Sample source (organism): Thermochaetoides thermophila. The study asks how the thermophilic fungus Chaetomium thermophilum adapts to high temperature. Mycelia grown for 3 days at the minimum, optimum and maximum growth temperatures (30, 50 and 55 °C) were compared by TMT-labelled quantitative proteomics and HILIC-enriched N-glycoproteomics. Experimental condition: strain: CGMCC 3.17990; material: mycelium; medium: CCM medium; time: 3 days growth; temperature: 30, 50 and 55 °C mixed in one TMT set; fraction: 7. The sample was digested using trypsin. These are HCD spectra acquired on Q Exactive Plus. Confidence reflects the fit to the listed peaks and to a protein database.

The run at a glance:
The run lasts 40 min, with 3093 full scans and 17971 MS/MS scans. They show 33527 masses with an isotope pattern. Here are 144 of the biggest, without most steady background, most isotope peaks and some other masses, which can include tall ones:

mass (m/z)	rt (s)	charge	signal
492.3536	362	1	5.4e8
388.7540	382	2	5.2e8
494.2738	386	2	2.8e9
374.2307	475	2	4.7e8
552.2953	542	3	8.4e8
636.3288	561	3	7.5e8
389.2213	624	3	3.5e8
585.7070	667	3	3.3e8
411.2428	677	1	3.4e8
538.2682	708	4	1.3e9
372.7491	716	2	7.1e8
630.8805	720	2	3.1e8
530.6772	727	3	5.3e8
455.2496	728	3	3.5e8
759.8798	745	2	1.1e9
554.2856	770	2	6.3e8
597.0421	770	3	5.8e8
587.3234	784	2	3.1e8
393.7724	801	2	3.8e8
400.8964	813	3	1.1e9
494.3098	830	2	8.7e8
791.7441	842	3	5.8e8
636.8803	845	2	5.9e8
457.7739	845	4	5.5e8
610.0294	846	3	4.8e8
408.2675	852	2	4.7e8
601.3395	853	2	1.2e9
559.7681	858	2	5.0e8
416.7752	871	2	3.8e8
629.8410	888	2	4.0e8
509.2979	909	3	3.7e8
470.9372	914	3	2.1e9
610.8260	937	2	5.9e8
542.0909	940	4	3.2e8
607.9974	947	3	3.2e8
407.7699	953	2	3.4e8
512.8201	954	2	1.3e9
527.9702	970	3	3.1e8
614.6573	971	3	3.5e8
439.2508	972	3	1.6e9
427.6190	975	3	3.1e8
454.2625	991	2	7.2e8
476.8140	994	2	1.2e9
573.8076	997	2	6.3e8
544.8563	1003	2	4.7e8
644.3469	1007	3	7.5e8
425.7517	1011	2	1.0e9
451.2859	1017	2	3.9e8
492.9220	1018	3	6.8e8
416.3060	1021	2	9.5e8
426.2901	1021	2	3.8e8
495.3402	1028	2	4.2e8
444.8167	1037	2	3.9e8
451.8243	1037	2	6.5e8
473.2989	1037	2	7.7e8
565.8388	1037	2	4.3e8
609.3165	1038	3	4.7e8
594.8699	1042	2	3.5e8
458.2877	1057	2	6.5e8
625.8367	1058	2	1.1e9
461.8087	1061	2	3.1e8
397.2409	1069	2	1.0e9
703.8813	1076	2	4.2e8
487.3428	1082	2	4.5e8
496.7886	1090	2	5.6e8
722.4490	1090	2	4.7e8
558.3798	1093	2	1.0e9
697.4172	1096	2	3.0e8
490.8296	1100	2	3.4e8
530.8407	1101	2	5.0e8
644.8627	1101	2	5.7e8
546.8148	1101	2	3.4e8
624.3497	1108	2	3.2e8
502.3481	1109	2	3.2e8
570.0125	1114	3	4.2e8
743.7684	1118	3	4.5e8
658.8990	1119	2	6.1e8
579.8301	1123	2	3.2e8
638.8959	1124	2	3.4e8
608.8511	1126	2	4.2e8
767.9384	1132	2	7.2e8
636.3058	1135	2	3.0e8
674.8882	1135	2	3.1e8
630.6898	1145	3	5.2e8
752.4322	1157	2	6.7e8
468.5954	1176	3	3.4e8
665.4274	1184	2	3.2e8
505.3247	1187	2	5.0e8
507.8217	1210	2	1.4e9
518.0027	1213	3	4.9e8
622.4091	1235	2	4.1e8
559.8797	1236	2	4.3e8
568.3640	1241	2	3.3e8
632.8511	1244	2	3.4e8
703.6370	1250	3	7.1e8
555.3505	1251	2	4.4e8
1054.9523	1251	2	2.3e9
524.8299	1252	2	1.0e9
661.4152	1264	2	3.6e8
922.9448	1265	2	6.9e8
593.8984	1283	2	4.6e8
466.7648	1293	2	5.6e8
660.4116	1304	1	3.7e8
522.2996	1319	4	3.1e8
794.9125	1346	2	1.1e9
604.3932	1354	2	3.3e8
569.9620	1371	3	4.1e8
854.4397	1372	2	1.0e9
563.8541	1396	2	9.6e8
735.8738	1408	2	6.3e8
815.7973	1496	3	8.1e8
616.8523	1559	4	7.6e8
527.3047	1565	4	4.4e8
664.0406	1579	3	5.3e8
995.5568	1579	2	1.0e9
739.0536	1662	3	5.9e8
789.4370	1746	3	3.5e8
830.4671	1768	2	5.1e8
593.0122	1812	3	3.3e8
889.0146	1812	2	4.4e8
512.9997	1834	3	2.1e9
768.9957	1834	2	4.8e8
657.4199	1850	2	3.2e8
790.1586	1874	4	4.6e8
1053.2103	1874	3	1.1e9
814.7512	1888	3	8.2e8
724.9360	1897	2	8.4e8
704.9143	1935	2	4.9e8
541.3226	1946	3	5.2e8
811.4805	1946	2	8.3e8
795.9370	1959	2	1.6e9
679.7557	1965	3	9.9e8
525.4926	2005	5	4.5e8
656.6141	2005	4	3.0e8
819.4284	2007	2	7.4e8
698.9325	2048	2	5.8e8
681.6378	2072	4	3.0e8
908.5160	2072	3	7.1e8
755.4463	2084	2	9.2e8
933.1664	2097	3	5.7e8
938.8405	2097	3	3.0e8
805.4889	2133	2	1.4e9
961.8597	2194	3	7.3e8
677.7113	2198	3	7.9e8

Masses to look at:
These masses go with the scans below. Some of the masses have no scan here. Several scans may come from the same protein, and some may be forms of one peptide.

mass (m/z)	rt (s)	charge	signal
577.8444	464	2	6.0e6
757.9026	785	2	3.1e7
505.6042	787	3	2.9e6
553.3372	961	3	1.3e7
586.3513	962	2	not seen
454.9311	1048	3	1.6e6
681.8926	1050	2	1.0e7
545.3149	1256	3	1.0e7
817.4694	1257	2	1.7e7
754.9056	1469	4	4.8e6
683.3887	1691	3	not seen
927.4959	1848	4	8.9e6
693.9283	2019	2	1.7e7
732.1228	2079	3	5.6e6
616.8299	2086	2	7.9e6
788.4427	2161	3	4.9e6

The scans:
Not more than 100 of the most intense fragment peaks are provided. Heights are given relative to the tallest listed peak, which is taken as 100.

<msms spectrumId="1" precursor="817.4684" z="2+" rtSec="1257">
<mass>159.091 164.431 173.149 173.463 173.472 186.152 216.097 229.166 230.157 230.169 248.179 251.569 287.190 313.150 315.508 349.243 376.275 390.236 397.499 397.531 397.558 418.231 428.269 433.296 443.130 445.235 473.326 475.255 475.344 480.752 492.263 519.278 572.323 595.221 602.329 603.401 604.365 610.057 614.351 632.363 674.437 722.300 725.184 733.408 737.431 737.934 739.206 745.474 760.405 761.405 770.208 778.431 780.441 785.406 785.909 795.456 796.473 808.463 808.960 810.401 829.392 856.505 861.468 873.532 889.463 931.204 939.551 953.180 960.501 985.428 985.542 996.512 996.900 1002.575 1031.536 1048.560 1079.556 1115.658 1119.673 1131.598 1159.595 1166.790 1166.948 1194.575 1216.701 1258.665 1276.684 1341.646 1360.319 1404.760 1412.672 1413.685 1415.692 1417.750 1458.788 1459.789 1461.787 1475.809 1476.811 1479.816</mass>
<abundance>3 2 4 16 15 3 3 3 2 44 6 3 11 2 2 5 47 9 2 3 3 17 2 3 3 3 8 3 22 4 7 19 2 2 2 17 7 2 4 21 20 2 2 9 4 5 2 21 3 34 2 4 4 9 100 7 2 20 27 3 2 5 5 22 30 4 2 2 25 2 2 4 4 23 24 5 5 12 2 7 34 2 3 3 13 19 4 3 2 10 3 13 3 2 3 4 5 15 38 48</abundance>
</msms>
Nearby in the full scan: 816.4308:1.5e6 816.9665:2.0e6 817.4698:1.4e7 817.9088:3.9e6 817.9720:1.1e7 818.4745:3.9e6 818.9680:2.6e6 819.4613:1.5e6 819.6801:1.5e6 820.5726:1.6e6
Possible peptides:
- [+229.1629]-GMTLEQAAQVK[+229.1629] (prob. 0.99)
Fragment assignments: y1 = 376.275; y2 = 475.344; y3 = 603.401; y4 = 674.437; y5 = 745.474; y6 = 873.532; y7 = 1002.575; y8 = 1115.658; y9 = 1216.701; b1 = 287.190; b2 = 418.231; b3 = 519.278; b4 = 632.363; b5 = 761.405; b6 = 889.463; b7 = 960.501; b8 = 1031.536; b9 = 1159.595; b10 = 1258.665; y6-NH3 = 856.505; y7-NH3 = 985.542; b4-H2O = 614.351; a2 = 390.236; a4 = 604.365; a5 = 733.408; a6 = 861.468; a9 = 1131.598; p-H2O++ = 808.463; p-NH3++ = 808.960; intact tag = 230.169

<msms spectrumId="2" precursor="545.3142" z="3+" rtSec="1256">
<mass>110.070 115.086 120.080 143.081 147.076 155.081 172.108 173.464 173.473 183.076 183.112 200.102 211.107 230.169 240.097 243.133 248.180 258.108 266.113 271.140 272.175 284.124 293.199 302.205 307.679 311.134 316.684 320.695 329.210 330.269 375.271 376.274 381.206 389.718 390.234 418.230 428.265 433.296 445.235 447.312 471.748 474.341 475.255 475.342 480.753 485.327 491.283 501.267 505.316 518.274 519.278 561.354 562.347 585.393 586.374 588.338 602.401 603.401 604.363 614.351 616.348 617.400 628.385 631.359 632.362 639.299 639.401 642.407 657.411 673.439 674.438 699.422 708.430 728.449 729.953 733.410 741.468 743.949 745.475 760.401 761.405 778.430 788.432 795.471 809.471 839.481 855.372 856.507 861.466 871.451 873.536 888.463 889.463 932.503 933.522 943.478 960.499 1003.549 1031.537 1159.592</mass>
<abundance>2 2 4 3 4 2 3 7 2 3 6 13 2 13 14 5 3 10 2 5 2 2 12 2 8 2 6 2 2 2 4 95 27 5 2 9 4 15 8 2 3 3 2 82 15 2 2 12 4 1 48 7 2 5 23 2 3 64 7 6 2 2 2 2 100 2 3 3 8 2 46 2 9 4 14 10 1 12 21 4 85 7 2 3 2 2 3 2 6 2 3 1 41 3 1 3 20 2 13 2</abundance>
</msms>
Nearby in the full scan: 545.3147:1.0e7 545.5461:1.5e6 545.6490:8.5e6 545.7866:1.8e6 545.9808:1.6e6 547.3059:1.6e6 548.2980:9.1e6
Same neutral mass as scan 1, in a different charge state and at about the same time. Shared peaks include that scan's b8, b9, y1, y2, y3, y4, y5 and y6.
Possible peptides:
- [+229.1629]-GMTLEQAAQVK[+229.1629] (prob. 0.99)
Fragment assignments: y1 = 376.274; y2 = 475.342; y3 = 603.401; y3++ = 302.205; y4 = 674.438; y5 = 745.475; y6 = 873.536; b2 = 418.230; b3 = 519.278; b4 = 632.362; b5 = 761.405; b6 = 889.463; b7 = 960.499; b8 = 1031.537; b9 = 1159.592; y3-H2O = 585.393; y3-NH3 = 586.374; y4-NH3 = 657.411; y4-NH3++ = 329.210; y5-NH3 = 728.449; y6-NH3 = 856.507; b3-H2O = 501.267; b4-H2O = 614.351; b6-H2O = 871.451; b7-NH3 = 943.478; a2 = 390.234; a3 = 491.283; a4 = 604.363; a5 = 733.410; a6 = 861.466; a7 = 932.503; internal AA-CO = 115.086; internal AA = 143.081; internal QA-CO = 172.108; internal QA = 200.102; internal EQ-H2O = 240.097; internal LE = 243.133; internal EQ = 258.108; internal QAA = 271.140; intact tag = 230.169

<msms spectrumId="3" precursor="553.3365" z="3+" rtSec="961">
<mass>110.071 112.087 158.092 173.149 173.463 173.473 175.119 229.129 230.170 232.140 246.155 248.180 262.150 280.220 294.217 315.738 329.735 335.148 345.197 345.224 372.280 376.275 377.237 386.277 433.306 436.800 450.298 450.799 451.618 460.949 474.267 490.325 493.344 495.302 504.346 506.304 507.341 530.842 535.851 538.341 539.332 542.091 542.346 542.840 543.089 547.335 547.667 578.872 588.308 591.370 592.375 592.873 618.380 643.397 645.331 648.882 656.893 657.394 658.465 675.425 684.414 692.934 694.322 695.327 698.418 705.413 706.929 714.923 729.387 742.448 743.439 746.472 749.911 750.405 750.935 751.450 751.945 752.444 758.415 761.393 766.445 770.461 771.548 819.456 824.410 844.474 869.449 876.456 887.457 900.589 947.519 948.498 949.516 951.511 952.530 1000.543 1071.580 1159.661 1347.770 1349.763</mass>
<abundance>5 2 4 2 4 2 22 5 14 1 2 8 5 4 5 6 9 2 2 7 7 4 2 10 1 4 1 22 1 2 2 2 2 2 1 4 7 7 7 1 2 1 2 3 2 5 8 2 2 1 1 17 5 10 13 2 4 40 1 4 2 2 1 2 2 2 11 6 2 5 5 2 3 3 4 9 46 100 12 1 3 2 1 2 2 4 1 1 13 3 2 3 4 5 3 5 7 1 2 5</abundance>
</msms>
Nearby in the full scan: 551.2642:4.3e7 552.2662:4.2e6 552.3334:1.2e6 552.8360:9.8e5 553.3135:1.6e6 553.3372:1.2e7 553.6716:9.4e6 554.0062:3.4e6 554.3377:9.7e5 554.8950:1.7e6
Possible peptides:
- [+229.1629]-K[+229.1629]AIEIGNEVAR (prob. 0.99)
Fragment assignments: y1 = 175.119; y2 = 246.155; y3 = 345.224; y4 = 474.267; y5 = 588.308; y6 = 645.331; y7 = 758.415; y8 = 887.457; y9 = 1000.543; y10 = 1071.580; b1++ = 294.217; b2 = 658.465; b2++ = 329.735; b3 = 771.548; b3++ = 386.277; b4 = 900.589; b4++ = 450.799; b5++ = 507.341; b6++ = 535.851; b7++ = 592.873; b8++ = 657.394; b9++ = 706.929; b10++ = 742.448; y1-NH3 = 158.092; y2-NH3 = 229.129; y8-H2O = 869.449; b8-NH3++ = 648.882; b9-NH3++ = 698.418; p-H2O+++ = 547.335; p-NH3+++ = 547.667; immonium R-NH3 = 112.087; intact tag = 230.170

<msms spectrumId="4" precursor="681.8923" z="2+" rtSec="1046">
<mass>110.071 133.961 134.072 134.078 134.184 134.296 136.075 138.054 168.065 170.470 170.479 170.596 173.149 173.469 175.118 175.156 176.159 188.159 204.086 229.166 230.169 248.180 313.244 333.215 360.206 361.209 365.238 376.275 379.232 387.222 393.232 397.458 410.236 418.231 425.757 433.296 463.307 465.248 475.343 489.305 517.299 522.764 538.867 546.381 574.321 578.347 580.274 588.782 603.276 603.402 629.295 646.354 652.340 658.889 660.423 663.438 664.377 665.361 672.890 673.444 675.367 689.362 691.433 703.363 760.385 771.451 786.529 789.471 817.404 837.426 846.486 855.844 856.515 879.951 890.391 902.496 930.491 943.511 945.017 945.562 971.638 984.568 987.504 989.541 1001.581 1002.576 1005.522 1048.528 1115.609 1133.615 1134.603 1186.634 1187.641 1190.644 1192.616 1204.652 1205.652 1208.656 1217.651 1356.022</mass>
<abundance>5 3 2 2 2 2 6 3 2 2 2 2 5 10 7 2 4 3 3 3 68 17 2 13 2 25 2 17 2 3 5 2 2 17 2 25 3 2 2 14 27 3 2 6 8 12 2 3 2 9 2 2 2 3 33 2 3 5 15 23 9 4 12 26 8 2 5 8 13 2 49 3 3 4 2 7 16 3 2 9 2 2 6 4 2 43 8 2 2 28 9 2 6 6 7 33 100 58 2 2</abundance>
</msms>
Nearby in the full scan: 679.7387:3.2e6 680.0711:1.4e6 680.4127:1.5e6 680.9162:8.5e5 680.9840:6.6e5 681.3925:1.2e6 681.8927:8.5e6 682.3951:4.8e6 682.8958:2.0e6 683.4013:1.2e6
Possible peptides:
- [+229.1629]-MGVGEGGIGK[+229.1629] (prob. 0.99)
Fragment assignments: y1 = 376.275; y2 = 433.296; y3 = 546.381; y4 = 603.402; y5 = 660.423; y6 = 789.471; y7 = 846.486; y8 = 945.562; y9 = 1002.576; b1 = 361.209; b2 = 418.231; b3 = 517.299; b4 = 574.321; b5 = 703.363; b6 = 760.385; b7 = 817.404; b8 = 930.491; b9 = 987.504; y6-H2O = 771.451; y9-H2O = 984.568; a1 = 333.215; a3 = 489.305; a5 = 675.367; a8 = 902.496; p-H2O++ = 672.890; intact tag = 230.169

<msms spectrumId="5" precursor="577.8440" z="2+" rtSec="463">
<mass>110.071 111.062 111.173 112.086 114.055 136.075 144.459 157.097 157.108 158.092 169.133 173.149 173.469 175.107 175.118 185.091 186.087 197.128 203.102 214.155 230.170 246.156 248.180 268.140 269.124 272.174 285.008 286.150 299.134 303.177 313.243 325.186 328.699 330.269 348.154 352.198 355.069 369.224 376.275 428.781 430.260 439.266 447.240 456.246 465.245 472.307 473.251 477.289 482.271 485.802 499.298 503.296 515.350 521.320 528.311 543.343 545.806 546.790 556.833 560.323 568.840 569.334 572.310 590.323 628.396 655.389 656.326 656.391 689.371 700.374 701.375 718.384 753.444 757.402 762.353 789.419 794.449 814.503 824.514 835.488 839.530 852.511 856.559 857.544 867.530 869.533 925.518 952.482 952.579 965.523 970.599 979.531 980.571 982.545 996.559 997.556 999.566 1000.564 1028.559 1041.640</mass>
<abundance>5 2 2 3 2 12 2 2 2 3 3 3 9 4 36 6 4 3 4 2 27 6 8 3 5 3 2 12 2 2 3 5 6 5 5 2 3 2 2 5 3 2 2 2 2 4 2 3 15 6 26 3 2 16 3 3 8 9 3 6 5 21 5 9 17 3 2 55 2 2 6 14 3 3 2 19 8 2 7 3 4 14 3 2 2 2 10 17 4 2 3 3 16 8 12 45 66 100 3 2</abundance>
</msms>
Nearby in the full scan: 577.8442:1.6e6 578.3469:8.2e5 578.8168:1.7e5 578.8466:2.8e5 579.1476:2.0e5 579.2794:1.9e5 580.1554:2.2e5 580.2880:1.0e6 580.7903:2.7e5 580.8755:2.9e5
Possible peptides:
- [+42.0106]-AANK[+229.1629]PVQR (prob. 0.99)
Fragment assignments: y1 = 175.118; y2 = 303.177; y4 = 499.298; y5 = 856.559; y5++ = 428.781; y6 = 970.599; y6++ = 485.802; y7 = 1041.640; y7++ = 521.320; b1 = 114.055; b2 = 185.091; b3 = 299.134; b4 = 656.391; b4++ = 328.699; b5 = 753.444; b6 = 852.511; b7 = 980.571; y1-H2O = 157.108; y1-NH3 = 158.092; y2-NH3 = 286.150; y4-NH3 = 482.271; y5-NH3 = 839.530; y6-NH3++ = 477.289; b6-NH3 = 835.488; a2 = 157.097; a4 = 628.396; a6 = 824.514; a7 = 952.579; p-H2O++ = 568.840; p-NH3++ = 569.334; internal PVQ = 325.186; internal ANK[+229.1629] = 543.343; immonium R-NH3 = 112.086; intact tag = 230.170

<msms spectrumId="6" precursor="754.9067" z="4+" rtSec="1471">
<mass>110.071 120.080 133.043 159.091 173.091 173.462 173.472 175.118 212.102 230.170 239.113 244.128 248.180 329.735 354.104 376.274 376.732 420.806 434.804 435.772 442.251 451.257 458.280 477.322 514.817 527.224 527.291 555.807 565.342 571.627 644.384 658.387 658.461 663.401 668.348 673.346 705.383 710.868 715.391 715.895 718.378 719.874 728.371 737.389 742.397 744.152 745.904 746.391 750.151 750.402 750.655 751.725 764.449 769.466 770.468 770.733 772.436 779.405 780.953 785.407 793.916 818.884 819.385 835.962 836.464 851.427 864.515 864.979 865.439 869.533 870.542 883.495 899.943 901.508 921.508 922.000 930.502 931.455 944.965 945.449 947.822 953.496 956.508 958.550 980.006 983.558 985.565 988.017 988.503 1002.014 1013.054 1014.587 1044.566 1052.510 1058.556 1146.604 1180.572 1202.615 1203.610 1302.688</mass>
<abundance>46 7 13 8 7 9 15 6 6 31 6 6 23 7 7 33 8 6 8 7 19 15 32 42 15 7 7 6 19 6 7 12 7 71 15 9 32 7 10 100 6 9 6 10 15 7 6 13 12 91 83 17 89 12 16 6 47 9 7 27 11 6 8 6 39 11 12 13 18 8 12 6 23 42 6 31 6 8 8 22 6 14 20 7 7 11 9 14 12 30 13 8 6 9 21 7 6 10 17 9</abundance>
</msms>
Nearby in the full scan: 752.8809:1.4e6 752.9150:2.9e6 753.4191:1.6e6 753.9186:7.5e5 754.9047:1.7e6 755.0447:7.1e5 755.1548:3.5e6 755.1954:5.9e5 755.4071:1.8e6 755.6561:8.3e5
Possible peptides:
- [+229.1629]-AK[+229.1629]PLC[+57.0215]TWDIQGNC[+57.0215]LHTWTK[+229.1629] (prob. 0.99)
Fragment assignments: y1 = 376.274; y2 = 477.322; y3 = 663.401; y4 = 764.449; y5 = 901.508; y5++ = 451.257; y6 = 1014.587; y9++ = 673.346; y11++ = 793.916; y12++ = 851.427; b2 = 658.461; b2++ = 329.735; b4++ = 434.804; b5++ = 514.817; b6++ = 565.342; b7++ = 658.387; b8++ = 715.895; b9++ = 772.436; b10++ = 836.464; b11++ = 864.979; b12++ = 922.000; b13++ = 1002.014; b14++ = 1058.556; b15+++ = 751.725; b16+++ = 785.407; y5-H2O = 883.495; y5-H2O++ = 442.251; y10-H2O++ = 728.371; p-H2O++++ = 750.402; p-NH3++++ = 750.655; internal HT = 239.113; immonium H = 110.071; immonium C(cam) = 133.043; immonium W = 159.091; intact tag = 230.170

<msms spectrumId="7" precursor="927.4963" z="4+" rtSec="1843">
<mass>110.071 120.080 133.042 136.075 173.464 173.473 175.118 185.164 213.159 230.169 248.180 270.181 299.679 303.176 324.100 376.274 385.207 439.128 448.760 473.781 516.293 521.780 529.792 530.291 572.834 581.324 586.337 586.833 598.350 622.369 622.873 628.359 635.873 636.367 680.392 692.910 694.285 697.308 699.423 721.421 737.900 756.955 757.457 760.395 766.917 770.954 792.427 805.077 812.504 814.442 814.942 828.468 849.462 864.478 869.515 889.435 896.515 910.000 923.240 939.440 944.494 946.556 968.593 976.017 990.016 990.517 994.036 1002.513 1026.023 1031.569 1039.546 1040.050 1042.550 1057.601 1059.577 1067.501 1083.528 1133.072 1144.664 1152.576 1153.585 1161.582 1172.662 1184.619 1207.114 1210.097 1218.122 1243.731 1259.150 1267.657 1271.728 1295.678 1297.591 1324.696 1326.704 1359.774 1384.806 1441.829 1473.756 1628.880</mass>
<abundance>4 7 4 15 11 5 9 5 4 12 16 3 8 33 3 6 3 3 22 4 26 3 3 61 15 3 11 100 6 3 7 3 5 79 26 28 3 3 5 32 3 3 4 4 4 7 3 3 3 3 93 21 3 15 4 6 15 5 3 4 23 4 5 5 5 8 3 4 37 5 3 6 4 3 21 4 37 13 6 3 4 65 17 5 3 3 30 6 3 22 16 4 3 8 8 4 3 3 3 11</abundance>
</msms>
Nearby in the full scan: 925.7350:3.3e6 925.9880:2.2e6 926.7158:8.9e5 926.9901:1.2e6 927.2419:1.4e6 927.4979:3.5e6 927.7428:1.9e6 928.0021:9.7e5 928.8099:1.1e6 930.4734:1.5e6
Possible peptides:
- [+229.1629]-RPDLANYIVLGVDYC[+57.0215]VPGDK[+229.1629]IELQTDGAR at M+1 (prob. 0.98)
Fragment assignments: y1 = 175.118; y3 = 303.176; y7 = 760.395; y8 = 889.435; y9 = 1002.513; y10 = 1359.774; y10++ = 680.392; y11++ = 737.900; y13 = 1628.880; y13++ = 814.942; y14++ = 864.478; y15++ = 944.494; y16++ = 1026.023; y17++ = 1083.528; y18++ = 1133.072; y19++ = 1161.582; y20++ = 1218.122; y21++ = 1267.657; b3 = 598.350; b3++ = 299.679; b6 = 896.515; b6++ = 448.760; b7 = 1059.577; b7++ = 530.291; b8 = 1172.662; b8++ = 586.833; b9 = 1271.728; b9++ = 636.367; b10 = 1384.806; b10++ = 692.910; b11 = 1441.829; b11++ = 721.421; b12++ = 770.954; b13++ = 828.468; b14++ = 910.000; b15++ = 990.016; b16++ = 1039.546; y19-H2O++ = 1152.576; y21-NH3++ = 1259.150; b3-NH3 = 581.324; b7-NH3 = 1042.550; b7-NH3++ = 521.780; a8 = 1144.664; a9 = 1243.731; internal IV-CO = 185.164; internal IV = 213.159; internal VLG = 270.181; internal YC[+57.0215] = 324.100; internal LGVD = 385.207; internal DYC[+57.0215] = 439.128; immonium C(cam) = 133.042; immonium Y = 136.075; intact tag = 230.169; b15++ isotope = 990.517; b16++ isotope = 1040.050

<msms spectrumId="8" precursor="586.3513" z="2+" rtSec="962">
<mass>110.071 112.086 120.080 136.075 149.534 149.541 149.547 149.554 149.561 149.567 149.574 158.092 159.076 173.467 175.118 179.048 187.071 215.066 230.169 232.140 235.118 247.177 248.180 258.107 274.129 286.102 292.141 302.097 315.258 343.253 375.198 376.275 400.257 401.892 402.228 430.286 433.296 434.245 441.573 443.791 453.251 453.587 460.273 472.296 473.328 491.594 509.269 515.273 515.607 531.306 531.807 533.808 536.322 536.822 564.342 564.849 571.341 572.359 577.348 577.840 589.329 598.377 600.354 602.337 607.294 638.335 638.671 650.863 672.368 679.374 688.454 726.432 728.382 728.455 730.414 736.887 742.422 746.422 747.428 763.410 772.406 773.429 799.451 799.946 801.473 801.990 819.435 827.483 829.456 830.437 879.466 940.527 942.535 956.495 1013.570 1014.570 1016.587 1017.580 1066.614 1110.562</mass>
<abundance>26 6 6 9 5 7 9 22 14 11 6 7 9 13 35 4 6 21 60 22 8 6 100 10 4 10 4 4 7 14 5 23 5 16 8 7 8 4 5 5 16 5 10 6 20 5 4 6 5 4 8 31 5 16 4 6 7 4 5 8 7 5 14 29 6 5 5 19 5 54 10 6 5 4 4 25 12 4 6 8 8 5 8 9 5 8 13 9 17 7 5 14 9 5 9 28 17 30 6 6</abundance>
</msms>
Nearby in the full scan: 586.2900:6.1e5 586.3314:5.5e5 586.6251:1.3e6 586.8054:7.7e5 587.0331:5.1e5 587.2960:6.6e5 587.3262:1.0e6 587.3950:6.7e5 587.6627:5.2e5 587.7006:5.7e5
Possible peptides:
- [+229.1629]-LSPAQTLGR (prob. 0.90)
Fragment assignments: y1 = 175.118; y2 = 232.140; y7 = 742.422; y8 = 829.456; b1 = 343.253; b2 = 430.286; b4 = 598.377; b5 = 726.432; b6 = 827.483; y1-NH3 = 158.092; a1 = 315.258; p-H2O++ = 577.348; p-NH3++ = 577.840; immonium R-NH3 = 112.086; intact tag = 230.169

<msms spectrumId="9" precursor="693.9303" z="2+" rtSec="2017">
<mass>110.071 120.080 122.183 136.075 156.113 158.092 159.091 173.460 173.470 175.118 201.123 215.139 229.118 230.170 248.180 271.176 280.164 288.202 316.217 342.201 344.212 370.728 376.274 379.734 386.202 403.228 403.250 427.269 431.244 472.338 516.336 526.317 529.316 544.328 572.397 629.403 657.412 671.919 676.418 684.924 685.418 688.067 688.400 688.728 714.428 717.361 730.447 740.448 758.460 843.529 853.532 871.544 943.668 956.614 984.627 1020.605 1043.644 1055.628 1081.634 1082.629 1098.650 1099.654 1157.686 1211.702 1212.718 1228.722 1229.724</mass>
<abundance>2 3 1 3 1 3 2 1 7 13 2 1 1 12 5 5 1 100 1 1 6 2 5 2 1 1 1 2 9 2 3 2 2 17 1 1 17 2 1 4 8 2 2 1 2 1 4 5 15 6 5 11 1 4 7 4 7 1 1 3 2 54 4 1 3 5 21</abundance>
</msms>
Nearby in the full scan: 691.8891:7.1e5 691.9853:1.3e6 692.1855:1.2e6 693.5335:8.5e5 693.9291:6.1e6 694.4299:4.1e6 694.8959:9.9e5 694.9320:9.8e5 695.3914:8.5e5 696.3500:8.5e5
Possible peptides:
- [+229.1629]-NSIITLLDLR (prob. 0.99)
Fragment assignments: y1 = 175.118; y2 = 288.202; y3 = 403.228; y5 = 629.403; y6 = 730.447; y7 = 843.529; y8 = 956.614; y9 = 1043.644; b1 = 344.212; b2 = 431.244; b3 = 544.328; b4 = 657.412; b5 = 758.460; b6 = 871.544; b7 = 984.627; b8 = 1099.654; y1-NH3 = 158.092; y2-NH3 = 271.176; y3-NH3 = 386.202; b3-H2O = 526.317; b5-H2O = 740.448; b6-H2O = 853.532; b8-H2O = 1081.634; b8-NH3 = 1082.629; a1 = 316.217; a2 = 403.250; a3 = 516.336; p-H2O++ = 684.924; p-NH3++ = 685.418; internal SI = 201.123; internal IT = 215.139; internal LD = 229.118; internal LLD = 342.201; intact tag = 230.170

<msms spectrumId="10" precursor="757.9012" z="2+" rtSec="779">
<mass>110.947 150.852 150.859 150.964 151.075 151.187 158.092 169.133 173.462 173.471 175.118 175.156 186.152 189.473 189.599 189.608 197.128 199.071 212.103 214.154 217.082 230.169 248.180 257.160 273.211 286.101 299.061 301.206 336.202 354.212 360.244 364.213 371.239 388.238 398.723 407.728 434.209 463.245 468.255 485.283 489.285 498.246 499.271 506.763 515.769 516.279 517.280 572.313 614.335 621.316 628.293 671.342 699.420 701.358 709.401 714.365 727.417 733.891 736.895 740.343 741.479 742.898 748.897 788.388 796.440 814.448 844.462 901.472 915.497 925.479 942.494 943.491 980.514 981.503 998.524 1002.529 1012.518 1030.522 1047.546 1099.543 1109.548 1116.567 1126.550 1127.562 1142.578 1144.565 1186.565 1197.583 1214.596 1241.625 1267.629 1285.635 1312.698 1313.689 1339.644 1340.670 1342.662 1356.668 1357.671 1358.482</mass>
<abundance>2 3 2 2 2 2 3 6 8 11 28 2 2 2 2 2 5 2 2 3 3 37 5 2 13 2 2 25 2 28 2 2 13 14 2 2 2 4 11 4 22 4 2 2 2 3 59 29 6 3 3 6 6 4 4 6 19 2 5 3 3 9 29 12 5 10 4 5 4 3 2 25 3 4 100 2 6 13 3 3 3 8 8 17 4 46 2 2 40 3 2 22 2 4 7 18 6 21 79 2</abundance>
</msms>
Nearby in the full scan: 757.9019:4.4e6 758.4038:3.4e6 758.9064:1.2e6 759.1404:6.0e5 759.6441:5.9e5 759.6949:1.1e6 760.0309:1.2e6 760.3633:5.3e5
Possible peptides:
- [+229.1629]-ASEPLSESNPVR (prob. 0.99)
Fragment assignments: y1 = 175.118; y3 = 371.239; y4 = 485.283; y5 = 572.313; y6 = 701.358; y7 = 788.388; y8 = 901.472; y9 = 998.524; y10 = 1127.562; y11 = 1214.596; b1 = 301.206; b2 = 388.238; b3 = 517.280; b4 = 614.335; b5 = 727.417; b6 = 814.448; b7 = 943.491; b8 = 1030.522; b9 = 1144.565; b10 = 1241.625; y1-NH3 = 158.092; y2-NH3 = 257.160; y3-NH3 = 354.212; y4-NH3 = 468.255; y9-H2O = 980.514; y9-NH3 = 981.503; y10-H2O = 1109.548; b3-H2O = 499.271; b5-H2O = 709.401; b6-H2O = 796.440; b7-H2O = 925.479; b8-H2O = 1012.518; b9-H2O = 1126.550; a1 = 273.211; a2 = 360.244; a3 = 489.285; a5 = 699.420; a7 = 915.497; a8 = 1002.529; a9 = 1116.567; p-H2O++ = 748.897; internal PV-CO = 169.133; internal PV = 197.128; internal SE-H2O = 199.071; internal NP = 212.103; internal SE = 217.082; internal PLSESN = 628.293; intact tag = 230.169

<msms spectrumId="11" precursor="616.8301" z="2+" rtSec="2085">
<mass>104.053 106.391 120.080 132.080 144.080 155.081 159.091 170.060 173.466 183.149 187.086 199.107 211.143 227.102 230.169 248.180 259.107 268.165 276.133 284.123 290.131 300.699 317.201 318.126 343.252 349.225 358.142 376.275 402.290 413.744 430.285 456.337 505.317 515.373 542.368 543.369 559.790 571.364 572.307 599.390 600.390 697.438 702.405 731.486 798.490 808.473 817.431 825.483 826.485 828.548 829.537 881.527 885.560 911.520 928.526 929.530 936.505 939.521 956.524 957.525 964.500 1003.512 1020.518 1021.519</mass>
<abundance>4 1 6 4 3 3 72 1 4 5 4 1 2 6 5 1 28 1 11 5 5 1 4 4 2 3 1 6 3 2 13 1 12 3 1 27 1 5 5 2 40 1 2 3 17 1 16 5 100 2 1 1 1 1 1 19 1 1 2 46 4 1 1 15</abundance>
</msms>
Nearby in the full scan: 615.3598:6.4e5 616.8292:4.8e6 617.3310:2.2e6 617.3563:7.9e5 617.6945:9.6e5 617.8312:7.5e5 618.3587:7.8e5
Possible peptides:
- [+229.1629]-SLLGPEMWA (prob. 0.99)
Fragment assignments: y2 = 276.133; b1 = 317.201; b2 = 430.285; b3 = 543.369; b4 = 600.390; b5 = 697.438; b6 = 826.485; b7 = 957.525; b6-H2O = 808.473; b7-H2O = 939.521; a2 = 402.290; a3 = 515.373; a6 = 798.490; a7 = 929.530; internal GP = 155.081; internal PE-CO = 199.107; internal PE = 227.102; internal LGP = 268.165; internal GPE = 284.123; internal MW-CO = 290.131; internal MW = 318.126; internal PEM = 358.142; immonium M = 104.053; immonium W = 159.091; intact tag = 230.169

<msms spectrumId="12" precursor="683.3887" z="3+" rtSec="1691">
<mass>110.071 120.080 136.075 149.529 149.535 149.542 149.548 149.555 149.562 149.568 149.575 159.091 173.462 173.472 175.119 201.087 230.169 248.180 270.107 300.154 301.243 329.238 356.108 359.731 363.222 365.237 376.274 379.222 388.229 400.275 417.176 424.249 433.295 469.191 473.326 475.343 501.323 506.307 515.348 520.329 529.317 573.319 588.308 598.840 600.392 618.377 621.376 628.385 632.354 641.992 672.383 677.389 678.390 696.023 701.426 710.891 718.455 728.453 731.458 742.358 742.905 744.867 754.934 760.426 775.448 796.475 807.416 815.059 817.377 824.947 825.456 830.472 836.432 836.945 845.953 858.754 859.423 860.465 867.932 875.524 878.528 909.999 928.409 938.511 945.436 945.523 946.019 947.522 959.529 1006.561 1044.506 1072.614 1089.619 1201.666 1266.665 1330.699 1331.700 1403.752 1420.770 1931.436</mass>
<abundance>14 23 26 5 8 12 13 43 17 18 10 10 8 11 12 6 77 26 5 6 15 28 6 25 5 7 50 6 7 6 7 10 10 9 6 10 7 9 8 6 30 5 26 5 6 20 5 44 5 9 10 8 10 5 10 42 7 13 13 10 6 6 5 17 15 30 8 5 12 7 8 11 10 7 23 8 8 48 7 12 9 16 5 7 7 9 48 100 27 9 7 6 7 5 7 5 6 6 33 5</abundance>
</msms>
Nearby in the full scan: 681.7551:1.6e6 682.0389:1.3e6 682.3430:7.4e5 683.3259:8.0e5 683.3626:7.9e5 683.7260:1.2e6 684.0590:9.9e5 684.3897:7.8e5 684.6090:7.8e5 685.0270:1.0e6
Possible peptides:
- [+229.1629]-VAEVPAYLEEWRK[+229.1629] (prob. 0.99)
Fragment assignments: y1 = 376.274; y3 = 718.455; y3++ = 359.731; y4++ = 424.249; y6 = 1089.619; y9 = 1420.770; y9++ = 710.891; y10++ = 760.426; y11++ = 824.947; y12++ = 860.465; b1 = 329.238; b2 = 400.275; b3 = 529.317; b4 = 628.385; b6 = 796.475; b7 = 959.529; b8 = 1072.614; b9 = 1201.666; b10 = 1330.699; b12++ = 836.945; y2-NH3 = 515.348; y3-NH3 = 701.426; y4-NH3 = 830.472; y9-NH3 = 1403.752; a1 = 301.243; a3 = 501.323; a4 = 600.392; p-H2O+++ = 677.389; internal AEV = 300.154; immonium Y = 136.075; immonium W = 159.091; intact tag = 230.169; y11++ isotope = 825.456; b10 isotope = 1331.700

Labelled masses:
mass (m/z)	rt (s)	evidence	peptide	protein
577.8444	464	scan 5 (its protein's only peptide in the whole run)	[+42.0106]-AANK[+229.1629]PVQR	Fatty acid desaturase domain-containing protein (G0RXS7) (rests on one peptide)
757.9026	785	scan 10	[+229.1629]-ASEPLSESNPVR	Maintenance of telomere capping protein 1 (G0SI47)
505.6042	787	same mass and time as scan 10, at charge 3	[+229.1629]-ASEPLSESNPVR	Maintenance of telomere capping protein 1 (G0SI47)
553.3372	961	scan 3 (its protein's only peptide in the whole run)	[+229.1629]-K[+229.1629]AIEIGNEVAR	ATP-grasp domain-containing protein (G0SEL7) (rests on one peptide)
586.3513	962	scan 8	[+229.1629]-LSPAQTLGR	CTLH domain-containing protein (G0SFF1)
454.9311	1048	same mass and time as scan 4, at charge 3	[+229.1629]-MGVGEGGIGK[+229.1629]	Maintenance of telomere capping protein 1 (G0SI47)
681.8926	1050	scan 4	[+229.1629]-MGVGEGGIGK[+229.1629]	Maintenance of telomere capping protein 1 (G0SI47)
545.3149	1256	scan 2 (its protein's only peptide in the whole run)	[+229.1629]-GMTLEQAAQVK[+229.1629]	Iron-sulfur cluster assembly protein (G0S9W5) (rests on one peptide)
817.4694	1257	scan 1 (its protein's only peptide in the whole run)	[+229.1629]-GMTLEQAAQVK[+229.1629]	Iron-sulfur cluster assembly protein (G0S9W5) (rests on one peptide)
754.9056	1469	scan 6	[+229.1629]-AK[+229.1629]PLC[+57.0215]TWDIQGNC[+57.0215]LHTWTK[+229.1629]	CTLH domain-containing protein (G0SFF1)
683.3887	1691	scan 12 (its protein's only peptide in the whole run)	[+229.1629]-VAEVPAYLEEWRK[+229.1629]	Putative FMN binding protein (G0SAQ1) (rests on one peptide)
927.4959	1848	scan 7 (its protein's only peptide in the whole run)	[+229.1629]-RPDLANYIVLGVDYC[+57.0215]VPGDK[+229.1629]IELQTDGAR at M+1	ATP-grasp domain-containing protein (G0SEL7) (rests on one peptide)
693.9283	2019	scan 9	[+229.1629]-NSIITLLDLR	Uncharacterized protein (G0S1Z9)
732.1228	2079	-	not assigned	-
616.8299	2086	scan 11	[+229.1629]-SLLGPEMWA	CTLH domain-containing protein (G0SFF1)
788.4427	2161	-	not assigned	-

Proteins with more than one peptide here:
- Scans 3 and 7: 2 peptides of ATP-grasp domain-containing protein (CTHT_0064190, G0SEL7, Chaetomium thermophilum). These scans cover residues 683-711 and 727-737 of its 752 residues.
- Scans 4 and 10: 2 peptides of Maintenance of telomere capping protein 1 (CTHT_0074470, G0SI47, Chaetomium thermophilum). These scans cover residues 328-339 and 481-490 of its 512 residues.
- Scans 6, 8 and 11: 3 peptides of CTLH domain-containing protein (CTHT_0061820, G0SFF1, Chaetomium thermophilum). These scans cover residues 146-154, 590-608 and 789-797 of its 797 residues.